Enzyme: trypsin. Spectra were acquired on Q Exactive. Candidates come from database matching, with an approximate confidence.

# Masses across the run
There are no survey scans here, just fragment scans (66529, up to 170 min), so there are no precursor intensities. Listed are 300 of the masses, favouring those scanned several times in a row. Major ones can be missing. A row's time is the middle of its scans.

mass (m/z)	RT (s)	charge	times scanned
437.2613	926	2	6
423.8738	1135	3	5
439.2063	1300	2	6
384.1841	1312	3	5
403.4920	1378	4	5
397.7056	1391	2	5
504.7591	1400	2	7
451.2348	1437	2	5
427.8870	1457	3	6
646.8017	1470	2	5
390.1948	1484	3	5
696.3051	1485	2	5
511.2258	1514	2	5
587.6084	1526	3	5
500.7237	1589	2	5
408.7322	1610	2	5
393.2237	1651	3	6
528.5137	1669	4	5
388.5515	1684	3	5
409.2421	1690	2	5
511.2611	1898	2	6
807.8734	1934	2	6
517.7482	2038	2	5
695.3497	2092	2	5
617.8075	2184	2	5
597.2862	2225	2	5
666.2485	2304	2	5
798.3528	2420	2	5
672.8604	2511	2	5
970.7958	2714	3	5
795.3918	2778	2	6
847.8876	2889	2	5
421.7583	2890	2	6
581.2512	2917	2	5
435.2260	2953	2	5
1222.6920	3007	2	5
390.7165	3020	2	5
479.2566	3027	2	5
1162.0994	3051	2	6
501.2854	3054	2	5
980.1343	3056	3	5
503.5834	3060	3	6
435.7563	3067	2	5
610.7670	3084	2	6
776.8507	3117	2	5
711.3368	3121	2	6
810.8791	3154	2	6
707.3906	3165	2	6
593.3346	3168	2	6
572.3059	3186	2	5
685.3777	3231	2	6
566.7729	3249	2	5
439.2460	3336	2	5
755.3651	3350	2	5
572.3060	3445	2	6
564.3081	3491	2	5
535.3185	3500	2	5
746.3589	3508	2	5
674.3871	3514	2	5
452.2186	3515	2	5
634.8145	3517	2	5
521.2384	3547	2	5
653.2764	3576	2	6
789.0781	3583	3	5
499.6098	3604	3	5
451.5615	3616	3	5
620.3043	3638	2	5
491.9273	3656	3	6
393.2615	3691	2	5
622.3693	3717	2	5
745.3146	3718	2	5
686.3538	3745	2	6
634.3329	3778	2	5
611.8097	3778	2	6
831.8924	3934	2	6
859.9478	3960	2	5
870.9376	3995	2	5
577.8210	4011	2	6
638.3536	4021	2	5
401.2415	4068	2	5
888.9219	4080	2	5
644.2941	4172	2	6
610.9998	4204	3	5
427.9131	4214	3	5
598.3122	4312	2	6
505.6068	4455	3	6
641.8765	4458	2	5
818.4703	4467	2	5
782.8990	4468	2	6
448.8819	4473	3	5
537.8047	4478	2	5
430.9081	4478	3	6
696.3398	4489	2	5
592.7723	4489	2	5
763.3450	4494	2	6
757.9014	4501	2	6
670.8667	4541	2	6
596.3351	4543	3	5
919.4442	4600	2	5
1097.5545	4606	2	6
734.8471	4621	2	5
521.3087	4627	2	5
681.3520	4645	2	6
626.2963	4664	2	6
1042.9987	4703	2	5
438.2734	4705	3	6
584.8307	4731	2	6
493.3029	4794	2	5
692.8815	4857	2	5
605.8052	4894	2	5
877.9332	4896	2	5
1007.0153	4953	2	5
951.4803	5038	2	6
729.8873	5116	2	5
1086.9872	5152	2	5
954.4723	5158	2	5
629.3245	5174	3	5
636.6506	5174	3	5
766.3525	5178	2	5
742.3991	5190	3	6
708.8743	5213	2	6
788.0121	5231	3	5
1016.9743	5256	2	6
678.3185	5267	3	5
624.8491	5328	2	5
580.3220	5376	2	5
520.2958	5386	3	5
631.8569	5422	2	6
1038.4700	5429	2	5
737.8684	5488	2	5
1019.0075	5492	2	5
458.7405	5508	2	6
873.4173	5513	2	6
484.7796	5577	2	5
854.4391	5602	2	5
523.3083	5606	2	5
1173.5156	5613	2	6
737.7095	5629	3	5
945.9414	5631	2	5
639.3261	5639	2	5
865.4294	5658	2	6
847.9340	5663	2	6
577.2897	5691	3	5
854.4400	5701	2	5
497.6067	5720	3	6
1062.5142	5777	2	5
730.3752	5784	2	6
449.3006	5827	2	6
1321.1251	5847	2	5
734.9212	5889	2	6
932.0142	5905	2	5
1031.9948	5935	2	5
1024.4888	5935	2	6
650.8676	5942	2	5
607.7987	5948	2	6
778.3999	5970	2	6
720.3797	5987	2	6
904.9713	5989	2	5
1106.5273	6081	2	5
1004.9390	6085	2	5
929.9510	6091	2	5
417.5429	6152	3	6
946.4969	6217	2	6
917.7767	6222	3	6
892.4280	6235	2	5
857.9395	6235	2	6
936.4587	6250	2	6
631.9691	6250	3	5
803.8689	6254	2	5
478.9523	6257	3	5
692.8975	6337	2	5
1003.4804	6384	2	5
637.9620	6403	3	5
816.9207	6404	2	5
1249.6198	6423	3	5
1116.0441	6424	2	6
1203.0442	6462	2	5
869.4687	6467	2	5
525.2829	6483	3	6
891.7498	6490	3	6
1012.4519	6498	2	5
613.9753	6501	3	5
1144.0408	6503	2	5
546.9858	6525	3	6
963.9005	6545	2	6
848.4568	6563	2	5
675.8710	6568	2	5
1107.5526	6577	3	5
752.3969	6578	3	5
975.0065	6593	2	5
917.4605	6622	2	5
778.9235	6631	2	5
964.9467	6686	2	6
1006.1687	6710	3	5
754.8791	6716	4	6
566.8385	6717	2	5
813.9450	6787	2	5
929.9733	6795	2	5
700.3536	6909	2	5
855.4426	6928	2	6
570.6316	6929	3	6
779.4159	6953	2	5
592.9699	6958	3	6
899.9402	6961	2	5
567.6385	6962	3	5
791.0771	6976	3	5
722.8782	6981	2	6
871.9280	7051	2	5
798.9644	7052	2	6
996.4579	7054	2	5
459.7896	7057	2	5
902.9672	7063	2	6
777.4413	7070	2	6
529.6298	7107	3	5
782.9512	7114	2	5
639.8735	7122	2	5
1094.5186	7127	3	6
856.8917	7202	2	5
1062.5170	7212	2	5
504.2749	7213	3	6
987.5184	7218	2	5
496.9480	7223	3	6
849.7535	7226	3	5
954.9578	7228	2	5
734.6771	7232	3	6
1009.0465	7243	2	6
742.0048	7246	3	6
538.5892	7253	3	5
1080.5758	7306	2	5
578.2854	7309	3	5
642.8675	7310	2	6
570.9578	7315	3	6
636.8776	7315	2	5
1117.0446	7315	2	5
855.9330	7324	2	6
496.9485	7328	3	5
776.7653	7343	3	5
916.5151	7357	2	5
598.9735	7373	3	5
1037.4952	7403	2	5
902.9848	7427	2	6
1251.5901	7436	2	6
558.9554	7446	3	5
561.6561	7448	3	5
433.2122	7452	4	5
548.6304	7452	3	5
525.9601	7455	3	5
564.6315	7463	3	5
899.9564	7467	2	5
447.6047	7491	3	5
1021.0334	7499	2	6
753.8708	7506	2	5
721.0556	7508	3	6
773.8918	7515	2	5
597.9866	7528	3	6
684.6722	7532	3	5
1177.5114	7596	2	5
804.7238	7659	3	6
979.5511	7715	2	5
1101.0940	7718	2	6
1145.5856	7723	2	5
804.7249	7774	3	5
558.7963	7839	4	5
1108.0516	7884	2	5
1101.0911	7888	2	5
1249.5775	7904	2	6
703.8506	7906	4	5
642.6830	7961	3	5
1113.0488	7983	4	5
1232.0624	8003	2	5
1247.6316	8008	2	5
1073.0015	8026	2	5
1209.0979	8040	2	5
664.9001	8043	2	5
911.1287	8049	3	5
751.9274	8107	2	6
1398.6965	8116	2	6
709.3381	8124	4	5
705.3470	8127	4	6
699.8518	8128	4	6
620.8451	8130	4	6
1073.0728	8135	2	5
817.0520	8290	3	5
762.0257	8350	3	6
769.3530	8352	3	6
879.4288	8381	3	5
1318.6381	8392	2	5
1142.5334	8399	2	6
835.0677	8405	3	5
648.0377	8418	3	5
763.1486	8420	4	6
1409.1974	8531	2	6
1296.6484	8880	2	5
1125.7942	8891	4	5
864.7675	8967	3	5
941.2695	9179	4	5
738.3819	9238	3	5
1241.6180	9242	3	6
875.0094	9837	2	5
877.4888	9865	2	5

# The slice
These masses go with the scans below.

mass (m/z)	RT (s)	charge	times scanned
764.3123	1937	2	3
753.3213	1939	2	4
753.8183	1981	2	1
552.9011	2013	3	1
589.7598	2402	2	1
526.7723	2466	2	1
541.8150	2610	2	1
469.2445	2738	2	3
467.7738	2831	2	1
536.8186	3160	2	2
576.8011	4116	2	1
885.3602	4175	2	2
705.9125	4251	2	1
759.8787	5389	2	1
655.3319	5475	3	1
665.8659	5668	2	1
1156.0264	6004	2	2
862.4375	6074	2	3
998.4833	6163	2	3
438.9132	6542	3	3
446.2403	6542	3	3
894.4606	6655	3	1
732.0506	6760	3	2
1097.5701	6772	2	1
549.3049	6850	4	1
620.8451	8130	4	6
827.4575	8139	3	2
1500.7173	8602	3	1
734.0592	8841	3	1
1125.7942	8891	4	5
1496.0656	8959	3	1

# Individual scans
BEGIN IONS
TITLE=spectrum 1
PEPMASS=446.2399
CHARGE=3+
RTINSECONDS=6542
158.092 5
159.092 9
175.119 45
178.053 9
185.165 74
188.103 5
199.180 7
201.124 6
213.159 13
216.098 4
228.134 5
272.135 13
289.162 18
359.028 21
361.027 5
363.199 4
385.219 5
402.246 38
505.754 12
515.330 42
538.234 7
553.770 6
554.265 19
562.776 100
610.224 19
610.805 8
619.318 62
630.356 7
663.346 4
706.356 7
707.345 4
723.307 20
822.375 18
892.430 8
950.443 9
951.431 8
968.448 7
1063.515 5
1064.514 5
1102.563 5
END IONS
ID: not identified

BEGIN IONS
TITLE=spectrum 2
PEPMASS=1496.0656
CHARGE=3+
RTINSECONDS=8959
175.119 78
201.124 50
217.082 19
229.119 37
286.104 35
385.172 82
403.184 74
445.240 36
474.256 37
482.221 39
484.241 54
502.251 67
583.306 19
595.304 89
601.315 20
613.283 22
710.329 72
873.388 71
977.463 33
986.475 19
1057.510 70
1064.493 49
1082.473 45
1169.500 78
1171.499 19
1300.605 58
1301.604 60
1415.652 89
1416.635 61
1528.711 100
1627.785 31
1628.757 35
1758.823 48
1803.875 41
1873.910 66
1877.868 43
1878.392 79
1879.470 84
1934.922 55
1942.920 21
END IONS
ID: VSDTVVEPYNATLSVHQLVEN(deam)SDEVMVIDNEALYDIC(cam)FR at M+1 - unlikely / VSDTVVEPYN(deam)ATLSVHQLVENSDEVMVIDNEALYDIC(cam)FR at M+1 - unlikely / VSDTVVEPYNATLSVHQLVENSDEVMVIDNEALYDIC(cam)FR at M+2 - unlikely / VSDTVVEPYNATLSVHQ(deam)LVENSDEVMVIDNEALYDIC(cam)FR at M+1 - unlikely
Deamidation and a 13C precursor both add about 1 Da.
Ions assigned, taking the likeliest candidate: 175.119 y1, 201.124 TV internal, 217.082 DT internal, 229.119 VE internal, 385.172 b4-H2O, 403.184 b4, 474.256 a5, 482.221 y3, 484.241 b5-H2O, 502.251 b5, 583.306 b6-H2O, 595.304 y4, 601.315 b6, 710.329 y5, 873.388 y6, 986.475 y7, 1057.510 y8, 1300.605 y10, 1301.604 y10 M+1, 1415.652 y11, 1528.711 y12, 1627.785 y13, 1758.823 y14, 1878.392 y32++, 1942.920 y33++

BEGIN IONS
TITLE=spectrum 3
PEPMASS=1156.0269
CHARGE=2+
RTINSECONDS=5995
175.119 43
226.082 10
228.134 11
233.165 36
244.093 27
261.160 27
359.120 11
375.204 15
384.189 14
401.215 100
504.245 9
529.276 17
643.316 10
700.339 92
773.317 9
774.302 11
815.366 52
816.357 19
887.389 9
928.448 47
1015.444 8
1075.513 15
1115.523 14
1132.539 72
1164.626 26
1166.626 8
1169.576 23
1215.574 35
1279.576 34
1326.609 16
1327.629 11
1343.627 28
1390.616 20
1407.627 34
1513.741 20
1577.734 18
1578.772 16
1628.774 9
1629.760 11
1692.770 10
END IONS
ID: FLNEDDGLQM(ox)AFLDGNQPDR - probable
Ions assigned: 175.119 y1, 233.165 a2, 261.160 b2, 359.120 NED internal, 375.204 b3, 504.245 b4, 773.317 b7-H2O, 774.302 b7-NH3, 887.389 b8-NH3, 1015.444 b9-NH3, 1115.523 y10-NH3, 1132.539 y10, 1215.574 y11-CH4SO, 1279.576 y11, 1343.627 y12-CH4SO, 1390.616 y12-NH3, 1407.627 y12, 1513.741 y14-CH4SO, 1577.734 y14, 1628.774 y15-CH4SO, 1692.770 y15

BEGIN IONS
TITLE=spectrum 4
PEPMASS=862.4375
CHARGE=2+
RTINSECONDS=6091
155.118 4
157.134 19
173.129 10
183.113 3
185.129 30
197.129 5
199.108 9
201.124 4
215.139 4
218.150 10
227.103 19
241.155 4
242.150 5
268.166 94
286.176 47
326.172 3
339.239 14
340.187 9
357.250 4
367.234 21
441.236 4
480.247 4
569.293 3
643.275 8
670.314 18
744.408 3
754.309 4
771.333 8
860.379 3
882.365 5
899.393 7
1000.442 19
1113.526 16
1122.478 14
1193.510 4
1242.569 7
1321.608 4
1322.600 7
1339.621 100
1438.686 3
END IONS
ID: ALTVPELTQQM(diox)FDAK - probable
Ions assigned: 157.134 a2, 185.129 b2, 197.129 VP internal, 199.108 PE-CO internal, 201.124 y2-NH3, 215.139 LT internal, 218.150 y2, 227.103 PE internal, 268.166 b3-H2O, 286.176 b3, 326.172 VPE internal, 340.187 PEL internal, 367.234 b4-H2O, 441.236 PELT internal, 480.247 y4, 569.293 PELTQ internal, 643.275 y5, 670.314 y11++, 754.309 y6-NH3, 771.333 y6, 882.365 y7-NH3, 899.393 y7, 1000.442 y8, 1113.526 y9, 1242.569 y10, 1321.608 y11-H2O, 1322.600 y11-NH3, 1339.621 y11, 1438.686 y12

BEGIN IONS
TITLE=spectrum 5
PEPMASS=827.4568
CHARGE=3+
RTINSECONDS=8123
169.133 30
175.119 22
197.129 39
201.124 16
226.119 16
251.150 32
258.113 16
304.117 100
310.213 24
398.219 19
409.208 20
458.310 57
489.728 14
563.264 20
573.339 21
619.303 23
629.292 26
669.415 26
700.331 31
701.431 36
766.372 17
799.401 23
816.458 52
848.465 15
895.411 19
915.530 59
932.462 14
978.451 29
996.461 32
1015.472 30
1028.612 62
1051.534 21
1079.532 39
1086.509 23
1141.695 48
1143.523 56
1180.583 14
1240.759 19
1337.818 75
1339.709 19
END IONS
ID: RM(ox)PAFFETFPVILVDKDGIIR - confident
Ions assigned: 169.133 PV-CO internal, 175.119 y1, 197.129 PV internal, 310.213 PVI internal, 458.310 y4, 489.728 b8-H2O++, 563.264 b9-H2O++, 573.339 y5, 619.303 b5, 669.415 y12++, 701.431 y6, 766.372 b6, 816.458 y7, 895.411 b7, 915.530 y8, 932.462 b8-CH4SO, 978.451 b8-H2O, 996.461 b8, 1028.612 y9, 1079.532 b9-CH4SO, 1141.695 y10, 1143.523 b9, 1240.759 y11, 1337.818 y12

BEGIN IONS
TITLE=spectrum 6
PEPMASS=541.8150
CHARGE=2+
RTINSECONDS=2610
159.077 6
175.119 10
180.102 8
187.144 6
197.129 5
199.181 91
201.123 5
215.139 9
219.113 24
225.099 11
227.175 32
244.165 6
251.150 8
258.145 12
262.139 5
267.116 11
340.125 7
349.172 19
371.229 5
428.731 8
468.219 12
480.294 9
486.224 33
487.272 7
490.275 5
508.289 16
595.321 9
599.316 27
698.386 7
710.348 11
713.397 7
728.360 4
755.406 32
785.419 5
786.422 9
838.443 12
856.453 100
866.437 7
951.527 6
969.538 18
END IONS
ID: ILKEIHDSK - probable
Ions assigned: 199.181 a2, 227.175 b2, 251.150 IH internal, 258.145 KE internal, 340.125 HDS internal, 349.172 y3, 371.229 LKE internal, 428.731 y7++, 468.219 y4-H2O, 508.289 KEIH internal, 599.316 y5, 710.348 y6-H2O, 728.360 y6, 838.443 y7-H2O, 856.453 y7, 951.527 y8-H2O, 969.538 y8

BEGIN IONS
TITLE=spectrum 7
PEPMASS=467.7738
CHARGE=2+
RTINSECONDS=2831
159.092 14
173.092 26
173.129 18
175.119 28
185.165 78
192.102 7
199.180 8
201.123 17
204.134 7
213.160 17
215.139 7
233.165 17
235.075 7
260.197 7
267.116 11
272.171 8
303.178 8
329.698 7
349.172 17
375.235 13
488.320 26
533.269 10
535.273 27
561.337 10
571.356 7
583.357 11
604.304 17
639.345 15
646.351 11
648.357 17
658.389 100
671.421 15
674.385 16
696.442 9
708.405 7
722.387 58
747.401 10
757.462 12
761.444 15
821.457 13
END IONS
ID: LVSM(ox)LTVR - confident
Ions assigned: 175.119 y1, 185.165 a2, 213.160 b2, 375.235 y3, 488.320 y4, 571.356 y5-CH4SO, 658.389 y6-CH4SO, 722.387 y6, 757.462 y7-CH4SO, 821.457 y7

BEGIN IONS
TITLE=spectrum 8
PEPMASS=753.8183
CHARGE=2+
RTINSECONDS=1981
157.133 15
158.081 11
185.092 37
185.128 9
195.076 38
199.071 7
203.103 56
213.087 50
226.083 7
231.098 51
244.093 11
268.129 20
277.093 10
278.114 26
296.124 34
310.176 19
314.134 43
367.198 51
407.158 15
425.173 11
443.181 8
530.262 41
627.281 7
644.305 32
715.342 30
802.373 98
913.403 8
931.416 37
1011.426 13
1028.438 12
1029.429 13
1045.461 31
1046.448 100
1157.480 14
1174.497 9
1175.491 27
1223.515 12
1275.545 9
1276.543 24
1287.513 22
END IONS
ID: ETTEN(deam)ESANYGYK - confident
Ions assigned: 203.103 a2, 213.087 b2-H2O, 231.098 b2, 278.114 NY internal, 310.176 y2, 314.134 b3-H2O, 367.198 y3, 443.181 b4-H2O, 530.262 y4, 627.281 y5-NH3, 644.305 y5, 715.342 y6, 802.373 y7, 913.403 y8-H2O, 931.416 y8, 1028.438 y9-H2O, 1046.448 y9, 1157.480 y10-H2O, 1175.491 y10, 1276.543 y11

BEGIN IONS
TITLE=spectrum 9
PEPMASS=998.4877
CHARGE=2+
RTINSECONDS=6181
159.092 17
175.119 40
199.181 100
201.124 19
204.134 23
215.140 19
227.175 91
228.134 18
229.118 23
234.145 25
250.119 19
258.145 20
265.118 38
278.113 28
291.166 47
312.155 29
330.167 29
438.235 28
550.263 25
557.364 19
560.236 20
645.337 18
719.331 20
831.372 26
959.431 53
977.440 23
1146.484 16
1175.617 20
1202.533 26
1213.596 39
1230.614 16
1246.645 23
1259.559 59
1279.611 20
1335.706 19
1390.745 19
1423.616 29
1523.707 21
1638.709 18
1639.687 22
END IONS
ID: unidentified

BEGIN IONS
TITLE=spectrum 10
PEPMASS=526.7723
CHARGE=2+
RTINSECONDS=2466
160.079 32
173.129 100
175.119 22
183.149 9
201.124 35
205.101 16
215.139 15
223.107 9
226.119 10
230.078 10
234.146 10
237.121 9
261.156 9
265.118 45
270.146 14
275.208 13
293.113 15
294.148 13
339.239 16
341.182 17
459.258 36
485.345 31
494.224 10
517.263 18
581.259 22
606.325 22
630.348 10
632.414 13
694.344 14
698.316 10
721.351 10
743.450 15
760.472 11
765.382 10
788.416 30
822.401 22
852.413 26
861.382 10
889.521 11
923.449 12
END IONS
ID: SLSALSAEM(ox)K - confident
Ions assigned: 173.129 a2, 201.124 b2, 270.146 b3-H2O, 294.148 y2, 341.182 b4-H2O, 494.224 y4, 517.263 y5-CH4SO, 581.259 y5, 630.348 b7, 694.344 y6, 765.382 y7, 788.416 y8-CH4SO, 852.413 y8

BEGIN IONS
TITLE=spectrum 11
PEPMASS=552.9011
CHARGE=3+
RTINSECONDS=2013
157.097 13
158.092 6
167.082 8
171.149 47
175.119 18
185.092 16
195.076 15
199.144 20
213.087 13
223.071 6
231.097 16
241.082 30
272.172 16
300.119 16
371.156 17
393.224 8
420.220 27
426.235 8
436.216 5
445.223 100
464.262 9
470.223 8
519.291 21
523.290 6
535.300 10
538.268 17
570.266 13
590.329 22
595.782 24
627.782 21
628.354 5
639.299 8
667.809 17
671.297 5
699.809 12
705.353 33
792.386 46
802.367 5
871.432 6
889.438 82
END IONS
ID: EEGSN(deam)GDREMSAAFR - confident
Ions assigned: 158.092 y1-NH3, 175.119 y1, 231.097 a2, 241.082 b2-H2O, 393.224 y3, 464.262 y4, 570.266 y10++, 627.782 y11++, 671.297 y12++, 699.809 y13++

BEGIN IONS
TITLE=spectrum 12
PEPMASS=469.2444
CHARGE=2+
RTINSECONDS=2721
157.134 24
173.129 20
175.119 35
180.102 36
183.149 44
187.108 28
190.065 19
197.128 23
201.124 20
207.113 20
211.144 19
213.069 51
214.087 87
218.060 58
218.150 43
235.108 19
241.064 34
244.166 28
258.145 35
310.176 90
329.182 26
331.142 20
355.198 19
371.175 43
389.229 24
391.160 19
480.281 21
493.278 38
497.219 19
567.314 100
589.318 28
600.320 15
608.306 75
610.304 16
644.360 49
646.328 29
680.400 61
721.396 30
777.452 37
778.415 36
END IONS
ID: C(cam)PISGIYK - confident
Ions assigned: 258.145 ISG internal, 310.176 y2, 355.198 PISG internal, 371.175 b3, 389.229 y7++, 480.281 y4, 497.219 b5-H2O, 567.314 y5, 610.304 b6-H2O, 680.400 y6, 777.452 y7

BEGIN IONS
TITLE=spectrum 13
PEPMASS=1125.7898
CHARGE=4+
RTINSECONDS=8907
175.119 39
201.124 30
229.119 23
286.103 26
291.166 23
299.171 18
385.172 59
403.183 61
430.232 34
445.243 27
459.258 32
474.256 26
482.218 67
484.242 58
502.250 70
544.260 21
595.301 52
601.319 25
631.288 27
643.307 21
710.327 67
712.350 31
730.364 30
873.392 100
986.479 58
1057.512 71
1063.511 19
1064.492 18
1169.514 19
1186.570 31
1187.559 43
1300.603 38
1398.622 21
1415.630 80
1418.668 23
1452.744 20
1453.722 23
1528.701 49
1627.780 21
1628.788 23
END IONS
ID: VSDTVVEPYNATLSVHQLVENSDEVM(ox)VIDNEALYDIC(cam)FR - probable
Ions assigned: 175.119 y1, 201.124 TV internal, 229.119 VE internal, 385.172 b4-H2O, 403.183 b4, 474.256 a5, 482.218 y3, 484.242 b5-H2O, 502.250 b5, 595.301 y4, 601.319 b6, 710.327 y5, 712.350 b7-H2O, 730.364 b7, 873.392 y6, 986.479 y7, 1057.512 y8, 1169.514 y9-NH3, 1186.570 y9, 1300.603 y10, 1415.630 y11, 1528.701 y12, 1627.780 y13, 1628.788 y13 M+1

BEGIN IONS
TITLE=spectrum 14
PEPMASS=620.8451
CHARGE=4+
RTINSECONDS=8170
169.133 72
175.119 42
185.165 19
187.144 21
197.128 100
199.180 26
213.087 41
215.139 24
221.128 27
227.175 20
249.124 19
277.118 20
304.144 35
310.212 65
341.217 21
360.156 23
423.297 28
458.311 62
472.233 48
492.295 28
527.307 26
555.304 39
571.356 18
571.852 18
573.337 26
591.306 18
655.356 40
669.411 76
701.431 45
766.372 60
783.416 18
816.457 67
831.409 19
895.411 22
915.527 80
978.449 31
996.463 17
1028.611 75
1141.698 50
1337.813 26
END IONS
Same neutral mass as scan 5, in a different charge state. Recurring here: that scan's y5, y6, y7, y8, y9, y10, y12 and y12++.
ID: RM(ox)PAFFETFPVILVDKDGIIR - confident
Ions assigned: 169.133 PV-CO internal, 175.119 y1, 197.128 PV internal, 199.180 IL-CO internal, 221.128 TF-CO internal, 227.175 IL internal, 249.124 TF internal, 277.118 FE internal, 304.144 b2, 310.212 PVI internal, 423.297 PVIL internal, 458.311 y4, 472.233 b4, 555.304 b5-CH4SO, 571.356 y10++, 573.337 y5, 669.411 y12++, 701.431 y6, 766.372 b6, 783.416 b13++, 816.457 y7, 895.411 b7, 915.527 y8, 978.449 b8-H2O, 996.463 b8, 1028.611 y9, 1141.698 y10, 1337.813 y12

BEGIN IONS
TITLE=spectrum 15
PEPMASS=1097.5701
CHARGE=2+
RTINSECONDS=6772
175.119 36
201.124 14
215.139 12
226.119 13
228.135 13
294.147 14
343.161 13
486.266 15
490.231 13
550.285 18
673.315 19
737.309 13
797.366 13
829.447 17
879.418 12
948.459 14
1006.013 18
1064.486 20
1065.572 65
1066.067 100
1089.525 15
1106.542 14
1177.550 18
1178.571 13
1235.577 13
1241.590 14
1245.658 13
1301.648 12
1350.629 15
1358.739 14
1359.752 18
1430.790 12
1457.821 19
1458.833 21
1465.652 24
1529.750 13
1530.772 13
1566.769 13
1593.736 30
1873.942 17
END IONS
ID: ISERPVFPFTAIVGQEEM(ox)K - probable
Ions assigned: 201.124 b2, 294.147 y2, 486.266 b4, 673.315 y6-CH4SO, 737.309 y6, 829.447 b7, 1245.658 b11, 1358.739 b12, 1359.752 b12 M+1, 1457.821 b13, 1458.833 b13 M+1

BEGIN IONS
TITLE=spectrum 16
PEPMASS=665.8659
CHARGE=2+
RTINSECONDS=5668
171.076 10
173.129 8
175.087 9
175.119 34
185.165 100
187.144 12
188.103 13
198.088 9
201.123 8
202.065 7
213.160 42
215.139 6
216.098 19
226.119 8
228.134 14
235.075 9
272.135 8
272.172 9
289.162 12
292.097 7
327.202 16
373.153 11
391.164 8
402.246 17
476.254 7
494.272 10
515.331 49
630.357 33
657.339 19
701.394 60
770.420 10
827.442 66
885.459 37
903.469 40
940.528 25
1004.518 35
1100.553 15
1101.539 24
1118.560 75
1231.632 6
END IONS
ID: VINTW(ox)ADILNR - probable
Ions assigned: 175.119 y1, 185.165 a2, 188.103 NT-CO internal, 198.088 NT-H2O internal, 213.160 b2, 216.098 NT internal, 228.134 IN internal, 272.135 y2-NH3, 289.162 y2, 327.202 b3, 402.246 y3, 515.331 y4, 630.357 y5, 701.394 y6, 885.459 y7-H2O, 903.469 y7, 1004.518 y8, 1100.553 y9-H2O, 1101.539 y9-NH3, 1118.560 y9

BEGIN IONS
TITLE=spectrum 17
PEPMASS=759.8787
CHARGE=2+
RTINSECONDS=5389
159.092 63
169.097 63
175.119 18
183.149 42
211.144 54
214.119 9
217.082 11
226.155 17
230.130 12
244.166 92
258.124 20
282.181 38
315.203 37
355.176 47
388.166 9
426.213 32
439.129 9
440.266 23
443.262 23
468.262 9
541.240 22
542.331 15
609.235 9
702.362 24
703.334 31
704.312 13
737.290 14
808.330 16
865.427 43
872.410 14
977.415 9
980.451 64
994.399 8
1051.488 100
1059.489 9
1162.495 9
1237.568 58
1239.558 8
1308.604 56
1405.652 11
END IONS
ID: IPAWAN(deam)YC(cam)VQAPK - confident
Ions assigned: 159.092 imm W, 169.097 PA internal, 183.149 a2, 211.144 b2, 226.155 y2-H2O, 230.130 AW-CO internal, 244.166 y2, 258.124 AW internal, 282.181 b3, 315.203 y3, 355.176 PAW internal, 388.166 C(cam)VQ internal, 426.213 PAWA internal, 439.129 N(deam)YC(cam) internal, 440.266 a4, 443.262 y4, 468.262 b4, 541.240 PAWAN(deam) internal, 542.331 y5, 702.362 y6, 703.334 y12++, 865.427 y7, 977.415 b8, 980.451 y8, 1051.488 y9, 1237.568 y10, 1308.604 y11, 1405.652 y12

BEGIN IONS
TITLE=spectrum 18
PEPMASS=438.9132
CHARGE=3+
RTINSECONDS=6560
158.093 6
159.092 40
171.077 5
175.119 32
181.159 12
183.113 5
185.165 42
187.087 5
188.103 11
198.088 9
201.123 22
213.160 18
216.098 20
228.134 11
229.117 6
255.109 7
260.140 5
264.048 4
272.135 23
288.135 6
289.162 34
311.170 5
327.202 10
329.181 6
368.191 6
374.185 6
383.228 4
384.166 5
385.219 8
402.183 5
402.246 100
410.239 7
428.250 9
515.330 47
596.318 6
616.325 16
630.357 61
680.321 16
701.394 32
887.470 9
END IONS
Compared with scan 16, the neutral mass is about 16.00 Da lighter. Shared peaks include scan 16's b2, b3, y1, y2, y3, y4, y5 and y6. Moved by the same mass: that scan's y7 to 887.470.
ID: VINTWADILNR - confident
Ions assigned: 158.093 y1-NH3, 159.092 imm W, 175.119 y1, 185.165 a2, 188.103 NT-CO internal, 198.088 NT-H2O internal, 201.123 DI-CO internal, 213.160 b2, 216.098 NT internal, 228.134 IN internal, 229.117 DI internal, 260.140 TW-CO internal, 272.135 y2-NH3, 288.135 TW internal, 289.162 y2, 311.170 INT-H2O internal, 327.202 b3, 329.181 INT internal, 368.191 y9+++, 385.219 y3-NH3, 402.246 y3, 410.239 b4-H2O, 428.250 b4, 515.330 y4, 596.318 b5-H2O, 630.357 y5, 701.394 y6, 887.470 y7

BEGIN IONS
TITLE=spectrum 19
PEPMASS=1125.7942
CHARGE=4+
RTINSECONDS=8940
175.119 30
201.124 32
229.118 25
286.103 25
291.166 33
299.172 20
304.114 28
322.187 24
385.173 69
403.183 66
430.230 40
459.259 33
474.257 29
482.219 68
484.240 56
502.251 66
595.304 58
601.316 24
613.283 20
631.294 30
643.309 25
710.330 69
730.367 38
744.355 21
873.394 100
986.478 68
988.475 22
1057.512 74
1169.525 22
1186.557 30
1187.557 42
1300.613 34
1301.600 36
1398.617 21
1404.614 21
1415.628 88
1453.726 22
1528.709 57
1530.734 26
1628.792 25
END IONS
Same precursor as scan 13. Shared peaks include that scan's y4, y5, y6, y7, y8, y9, y11 and y12.
ID: VSDTVVEPYNATLSVHQLVENSDEVM(ox)VIDNEALYDIC(cam)FR - probable
Ions assigned: 175.119 y1, 201.124 TV internal, 229.118 VE internal, 286.103 SDT-H2O internal, 304.114 SDT internal, 322.187 y2, 385.173 b4-H2O, 403.183 b4, 474.257 a5, 482.219 y3, 484.240 b5-H2O, 502.251 b5, 595.304 y4, 601.316 b6, 710.330 y5, 730.367 b7, 873.394 y6, 986.478 y7, 1057.512 y8, 1169.525 y9-NH3, 1186.557 y9, 1187.557 y9 M+1, 1415.628 y11, 1528.709 y12

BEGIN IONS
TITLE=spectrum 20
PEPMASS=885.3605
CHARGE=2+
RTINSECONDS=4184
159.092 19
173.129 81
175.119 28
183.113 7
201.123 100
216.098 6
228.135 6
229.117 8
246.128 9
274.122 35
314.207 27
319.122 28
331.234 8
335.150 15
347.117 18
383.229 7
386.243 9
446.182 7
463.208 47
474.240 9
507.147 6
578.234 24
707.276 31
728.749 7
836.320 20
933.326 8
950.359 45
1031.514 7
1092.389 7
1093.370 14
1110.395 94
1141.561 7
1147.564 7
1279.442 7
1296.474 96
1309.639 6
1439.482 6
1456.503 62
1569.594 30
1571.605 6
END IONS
ID: TVLC(cam)WC(cam)NEEDQC(cam)R - confident
Ions assigned: 159.092 imm W, 173.129 a2, 175.119 y1, 183.113 b2-H2O, 201.123 b2, 246.128 LC(cam)-CO internal, 274.122 LC(cam) internal, 314.207 b3, 319.122 C(cam)W-CO internal, 335.150 y2, 347.117 C(cam)W internal, 446.182 y3-NH3, 463.208 y3, 474.240 b4, 507.147 C(cam)WC(cam) internal, 578.234 y4, 707.276 y5, 728.749 y10++, 836.320 y6, 950.359 y7, 1092.389 y8-H2O, 1093.370 y8-NH3, 1110.395 y8, 1279.442 y9-NH3, 1296.474 y9, 1439.482 y10-NH3, 1456.503 y10, 1569.594 y11

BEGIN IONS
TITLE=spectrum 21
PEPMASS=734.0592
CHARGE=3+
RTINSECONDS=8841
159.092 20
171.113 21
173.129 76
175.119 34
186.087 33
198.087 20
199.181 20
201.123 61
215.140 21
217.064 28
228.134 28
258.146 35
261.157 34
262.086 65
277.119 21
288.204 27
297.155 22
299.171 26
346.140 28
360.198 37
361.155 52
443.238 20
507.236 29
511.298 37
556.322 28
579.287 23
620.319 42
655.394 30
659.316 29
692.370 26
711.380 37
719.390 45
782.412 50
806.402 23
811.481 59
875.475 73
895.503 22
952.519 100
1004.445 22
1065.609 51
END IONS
ID: M(ox)NVGQIFESLLGLAAEHLNK - confident
Ions assigned: 198.087 b2-CH4SO, 261.157 y2, 262.086 b2, 297.155 b3-CH4SO, 299.171 GQI internal, 361.155 b3, 511.298 y4, 659.316 b6, 711.380 y6, 782.412 y7, 895.503 y8, 952.519 y9, 1004.445 b9-H2O, 1065.609 y10

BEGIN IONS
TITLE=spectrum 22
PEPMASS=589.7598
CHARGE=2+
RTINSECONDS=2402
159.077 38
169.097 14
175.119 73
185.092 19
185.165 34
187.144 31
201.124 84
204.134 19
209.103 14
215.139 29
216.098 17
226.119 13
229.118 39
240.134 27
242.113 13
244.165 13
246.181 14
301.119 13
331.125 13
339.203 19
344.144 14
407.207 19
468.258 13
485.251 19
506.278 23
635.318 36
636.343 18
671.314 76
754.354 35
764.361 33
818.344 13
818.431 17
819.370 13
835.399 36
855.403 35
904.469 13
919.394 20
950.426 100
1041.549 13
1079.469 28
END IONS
ID: TGTTM(ox)GEYFR - confident
Ions assigned: 159.077 b2, 175.119 y1, 242.113 b3-H2O, 485.251 y3, 671.314 y5, 754.354 y6-CH4SO, 818.344 y6, 855.403 y7-CH4SO, 919.394 y7

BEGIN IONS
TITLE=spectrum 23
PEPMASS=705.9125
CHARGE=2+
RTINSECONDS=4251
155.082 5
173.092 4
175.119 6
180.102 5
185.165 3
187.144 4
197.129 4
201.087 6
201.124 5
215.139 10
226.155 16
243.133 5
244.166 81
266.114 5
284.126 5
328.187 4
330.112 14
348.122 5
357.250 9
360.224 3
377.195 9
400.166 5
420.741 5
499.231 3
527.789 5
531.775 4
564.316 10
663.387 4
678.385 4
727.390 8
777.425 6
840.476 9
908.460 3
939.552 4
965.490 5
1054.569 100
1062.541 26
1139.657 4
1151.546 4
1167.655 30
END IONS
ID: YGRPGPVLVDIPK - confident
Ions assigned: 155.082 PG internal, 197.129 PV internal, 226.155 y2-H2O, 244.166 y2, 328.187 LVD internal, 357.250 y3, 377.195 b3, 420.741 b8++, 527.789 b10++, 727.390 b7, 840.476 b8, 939.552 b9, 1054.569 b10, 1139.657 a11, 1167.655 b11

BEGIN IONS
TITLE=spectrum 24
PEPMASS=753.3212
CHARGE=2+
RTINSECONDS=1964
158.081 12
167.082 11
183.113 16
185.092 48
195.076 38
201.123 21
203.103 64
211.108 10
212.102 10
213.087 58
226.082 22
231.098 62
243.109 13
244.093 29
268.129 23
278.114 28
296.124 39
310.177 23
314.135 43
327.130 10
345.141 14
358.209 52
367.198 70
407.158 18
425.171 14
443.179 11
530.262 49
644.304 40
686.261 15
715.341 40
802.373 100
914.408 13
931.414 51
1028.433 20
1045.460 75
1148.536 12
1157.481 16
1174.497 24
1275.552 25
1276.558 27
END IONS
Against scan 8, the neutral mass is about 0.99 Da lighter. The peaks in common include scan 8's b2, y2, y3, y4, y5, y6, y7 and y8. Moved by the same mass: that scan's y9 to 1045.460, y10 to 1174.497, y11 to 1275.552.
ID: ETTENESANYGYK - confident
Ions assigned: 203.103 a2, 213.087 b2-H2O, 226.082 EN-H2O internal, 231.098 b2, 244.093 EN internal, 278.114 NY internal, 310.177 y2, 314.135 b3-H2O, 327.130 TEN-H2O internal, 345.141 TEN internal, 367.198 y3, 443.179 b4-H2O, 530.262 y4, 644.304 y5, 686.261 b6-H2O, 715.341 y6, 802.373 y7, 931.414 y8, 1028.433 y9-NH3, 1045.460 y9, 1157.481 y10-NH3, 1174.497 y10, 1275.552 y11, 1276.558 y11 M+1

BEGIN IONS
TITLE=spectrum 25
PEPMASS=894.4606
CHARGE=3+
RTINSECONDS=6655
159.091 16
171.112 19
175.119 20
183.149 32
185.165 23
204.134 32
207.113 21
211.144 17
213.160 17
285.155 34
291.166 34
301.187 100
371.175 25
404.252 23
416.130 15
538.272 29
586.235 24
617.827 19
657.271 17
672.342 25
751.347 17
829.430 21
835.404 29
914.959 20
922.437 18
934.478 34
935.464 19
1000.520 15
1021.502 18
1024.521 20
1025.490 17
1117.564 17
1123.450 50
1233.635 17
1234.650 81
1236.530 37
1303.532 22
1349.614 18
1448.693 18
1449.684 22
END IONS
ID: VGQFSFAIGNPFGQDHTLTSGIISGK at M+3 - possible
Ions assigned: 204.134 y2, 285.155 b3, 291.166 y3, 404.252 y4, 829.430 y16++, 914.959 y18++, 1021.502 b10

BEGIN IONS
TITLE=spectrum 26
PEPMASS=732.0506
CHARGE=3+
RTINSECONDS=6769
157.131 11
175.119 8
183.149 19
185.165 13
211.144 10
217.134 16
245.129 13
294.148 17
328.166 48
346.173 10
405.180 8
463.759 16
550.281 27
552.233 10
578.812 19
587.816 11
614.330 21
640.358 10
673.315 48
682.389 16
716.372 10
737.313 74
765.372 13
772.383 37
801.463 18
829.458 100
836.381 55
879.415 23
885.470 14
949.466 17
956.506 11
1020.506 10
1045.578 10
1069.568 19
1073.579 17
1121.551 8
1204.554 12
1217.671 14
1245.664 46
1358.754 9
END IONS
Same neutral mass as scan 15, in a different charge state and at about the same time. The peaks in common include scan 15's b7, b11, b12, y2 and y6.
ID: ISERPVFPFTAIVGQEEM(ox)K - confident
Ions assigned: 217.134 FP-CO internal, 245.129 FP internal, 294.148 y2, 405.180 y3-H2O, 463.759 b8++, 552.233 y4, 578.812 b10-H2O++, 587.816 b10++, 614.330 b11-H2O++, 673.315 y6-CH4SO, 682.389 b6, 737.313 y6, 772.383 y7-CH4SO, 801.463 a7, 829.458 b7, 836.381 y7, 885.470 y8-CH4SO, 949.466 y8, 956.506 y9-CH4SO, 1020.506 y9, 1045.578 a9, 1073.579 b9, 1121.551 y10, 1217.671 a11, 1245.664 b11, 1358.754 b12

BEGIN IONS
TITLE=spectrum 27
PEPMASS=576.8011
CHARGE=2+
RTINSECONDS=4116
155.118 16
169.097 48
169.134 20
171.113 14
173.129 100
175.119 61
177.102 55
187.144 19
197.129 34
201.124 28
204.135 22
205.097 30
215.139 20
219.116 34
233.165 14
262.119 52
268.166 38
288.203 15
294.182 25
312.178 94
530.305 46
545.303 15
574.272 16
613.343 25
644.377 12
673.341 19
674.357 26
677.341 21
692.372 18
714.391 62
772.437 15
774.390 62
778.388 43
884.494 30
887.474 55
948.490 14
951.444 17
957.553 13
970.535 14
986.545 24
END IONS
ID: GFGLTM(ox)GNALR - confident
Ions assigned: 175.119 y1, 177.102 a2, 205.097 b2, 262.119 b3, 288.203 y2, 530.305 y5, 613.343 y6-CH4SO, 677.341 y6, 714.391 y7-CH4SO, 778.388 y7, 884.494 y9-CH4SO, 948.490 y9

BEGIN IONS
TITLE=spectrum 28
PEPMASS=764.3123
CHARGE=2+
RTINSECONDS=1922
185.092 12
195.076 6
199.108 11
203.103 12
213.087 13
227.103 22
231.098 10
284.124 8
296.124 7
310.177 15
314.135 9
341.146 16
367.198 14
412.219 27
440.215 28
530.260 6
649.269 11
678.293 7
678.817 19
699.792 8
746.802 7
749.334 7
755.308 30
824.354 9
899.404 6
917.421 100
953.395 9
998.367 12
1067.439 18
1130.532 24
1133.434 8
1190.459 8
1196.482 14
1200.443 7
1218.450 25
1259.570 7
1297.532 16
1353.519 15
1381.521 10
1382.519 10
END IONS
ID: none found

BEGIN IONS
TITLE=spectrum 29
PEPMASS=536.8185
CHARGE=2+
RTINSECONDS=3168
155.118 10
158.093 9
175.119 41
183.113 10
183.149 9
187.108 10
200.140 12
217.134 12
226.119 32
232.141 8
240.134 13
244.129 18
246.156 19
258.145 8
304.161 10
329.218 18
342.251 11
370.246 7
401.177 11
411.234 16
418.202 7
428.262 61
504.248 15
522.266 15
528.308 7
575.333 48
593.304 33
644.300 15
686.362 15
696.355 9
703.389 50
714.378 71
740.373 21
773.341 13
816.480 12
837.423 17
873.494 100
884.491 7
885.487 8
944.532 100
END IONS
ID: KAGLQFPVGR - confident
Ions assigned: 158.093 y1-NH3, 175.119 y1, 183.113 b2-NH3, 200.140 b2, 232.141 y2, 240.134 b3-NH3, 342.251 a4, 370.246 b4, 411.234 y4-NH3, 428.262 y4, 528.308 prec-NH3++, 575.333 y5, 686.362 y6-NH3, 703.389 y6, 816.480 y7, 873.494 y8, 944.532 y9

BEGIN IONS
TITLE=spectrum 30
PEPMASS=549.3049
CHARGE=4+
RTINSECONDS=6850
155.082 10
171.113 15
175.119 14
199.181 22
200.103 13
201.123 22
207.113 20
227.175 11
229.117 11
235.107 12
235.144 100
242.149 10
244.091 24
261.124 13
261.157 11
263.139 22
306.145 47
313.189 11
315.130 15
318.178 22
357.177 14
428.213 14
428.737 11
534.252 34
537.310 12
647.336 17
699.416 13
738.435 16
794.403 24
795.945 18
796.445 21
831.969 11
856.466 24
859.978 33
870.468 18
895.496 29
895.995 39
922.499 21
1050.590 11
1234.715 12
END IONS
ID: AAYVAGADLQALKKFISEGNK - confident
Ions assigned: 200.103 AGA internal, 244.091 GAD internal, 261.157 y2, 306.145 b3, 313.189 LQA internal, 315.130 AGAD internal, 318.178 y3, 357.177 DLQ internal, 428.213 ADLQ internal, 534.252 y5, 647.336 y6, 738.435 y13++, 794.403 y7, 795.945 y14++, 796.445 y14++ M+1, 859.978 y16++, 895.496 y17++, 895.995 y17++ M+1, 922.499 y8, 1050.590 y9, 1234.715 y11

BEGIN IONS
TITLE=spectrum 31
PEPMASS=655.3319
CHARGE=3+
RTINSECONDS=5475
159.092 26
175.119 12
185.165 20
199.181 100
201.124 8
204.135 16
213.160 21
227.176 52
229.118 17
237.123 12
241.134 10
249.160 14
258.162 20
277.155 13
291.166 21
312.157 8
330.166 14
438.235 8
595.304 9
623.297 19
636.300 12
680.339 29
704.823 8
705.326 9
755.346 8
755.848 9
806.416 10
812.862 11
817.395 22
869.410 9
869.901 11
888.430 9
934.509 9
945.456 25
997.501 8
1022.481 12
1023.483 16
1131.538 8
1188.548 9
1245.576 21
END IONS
ID: IIIDTYGGWGAHGGGAFSGK - confident
Ions assigned: 159.092 imm W, 199.181 a2, 201.124 ID-CO internal, 204.135 y2, 227.176 b2, 229.118 ID internal, 291.166 y3, 312.157 y7++, 330.166 IDT internal, 438.235 y4, 623.297 y14++, 680.339 y8, 704.823 y15++, 705.326 y15++ M+1, 755.346 y16++, 755.848 y16++ M+1, 812.862 y17++, 817.395 y9, 869.410 y18++, 888.430 y10, 945.456 y11, 1131.538 y12, 1188.548 y13, 1245.576 y14

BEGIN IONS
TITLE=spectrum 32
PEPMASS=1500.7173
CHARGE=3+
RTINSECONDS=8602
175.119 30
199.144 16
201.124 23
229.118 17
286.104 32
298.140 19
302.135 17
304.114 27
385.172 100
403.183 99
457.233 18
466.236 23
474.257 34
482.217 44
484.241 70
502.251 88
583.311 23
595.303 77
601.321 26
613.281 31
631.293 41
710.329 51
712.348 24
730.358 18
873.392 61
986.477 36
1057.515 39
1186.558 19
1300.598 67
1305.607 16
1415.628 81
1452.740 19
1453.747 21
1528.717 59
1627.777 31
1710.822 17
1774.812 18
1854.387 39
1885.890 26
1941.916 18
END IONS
Same neutral mass as scan 13, in a different charge state, but 5 min earlier. The peaks in common include scan 13's y6, y7, y8, y9, y10, y11, y12 and y13.
ID: VSDTVVEPYNATLSVHQLVENSDEVM(ox)VIDNEALYDIC(cam)FR - probable
Ions assigned: 175.119 y1, 199.144 VV internal, 201.124 TV internal, 229.118 VE internal, 286.104 SDT-H2O internal, 302.135 b3, 304.114 SDT internal, 385.172 b4-H2O, 403.183 b4, 474.257 a5, 482.217 y3, 484.241 b5-H2O, 502.251 b5, 583.311 b6-H2O, 595.303 y4, 601.321 b6, 710.329 y5, 712.348 b7-H2O, 730.358 b7, 873.392 y6, 986.477 y7, 1057.515 y8, 1186.558 y9, 1300.598 y10, 1305.607 b24-NH3++, 1415.628 y11, 1528.717 y12, 1627.777 y13, 1710.822 y14-CH4SO, 1774.812 y14, 1885.890 y32++

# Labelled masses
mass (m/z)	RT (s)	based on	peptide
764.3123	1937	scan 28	no label
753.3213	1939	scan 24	ETTENESANYGYK
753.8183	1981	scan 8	ETTEN(deam)ESANYGYK
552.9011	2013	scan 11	EEGSN(deam)GDREMSAAFR
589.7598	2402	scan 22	TGTTM(ox)GEYFR
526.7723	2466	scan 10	SLSALSAEM(ox)K
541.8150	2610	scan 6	ILKEIHDSK
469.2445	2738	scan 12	C(cam)PISGIYK
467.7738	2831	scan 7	LVSM(ox)LTVR
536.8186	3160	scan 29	KAGLQFPVGR
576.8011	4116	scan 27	GFGLTM(ox)GNALR
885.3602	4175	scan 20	TVLC(cam)WC(cam)NEEDQC(cam)R
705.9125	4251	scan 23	YGRPGPVLVDIPK
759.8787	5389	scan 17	IPAWAN(deam)YC(cam)VQAPK
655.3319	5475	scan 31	IIIDTYGGWGAHGGGAFSGK
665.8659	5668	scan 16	VINTW(ox)ADILNR
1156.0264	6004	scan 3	FLNEDDGLQM(ox)AFLDGNQPDR
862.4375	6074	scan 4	ALTVPELTQQM(diox)FDAK
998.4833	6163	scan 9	no label
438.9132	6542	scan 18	VINTWADILNR
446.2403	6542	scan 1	no label
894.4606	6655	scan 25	VGQFSFAIGNPFGQDHTLTSGIISGK at M+3 (uncertain)
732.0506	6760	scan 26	ISERPVFPFTAIVGQEEM(ox)K
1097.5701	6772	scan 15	ISERPVFPFTAIVGQEEM(ox)K
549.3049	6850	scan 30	AAYVAGADLQALKKFISEGNK
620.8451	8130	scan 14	RM(ox)PAFFETFPVILVDKDGIIR
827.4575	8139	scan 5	RM(ox)PAFFETFPVILVDKDGIIR
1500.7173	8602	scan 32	VSDTVVEPYNATLSVHQLVENSDEVM(ox)VIDNEALYDIC(cam)FR
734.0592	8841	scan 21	M(ox)NVGQIFESLLGLAAEHLNK
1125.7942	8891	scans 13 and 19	VSDTVVEPYNATLSVHQLVENSDEVM(ox)VIDNEALYDIC(cam)FR
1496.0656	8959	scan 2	VSDTVVEPYNATLSVHQLVEN(deam)SDEVMVIDNEALYDIC(cam)FR at M+1 (uncertain)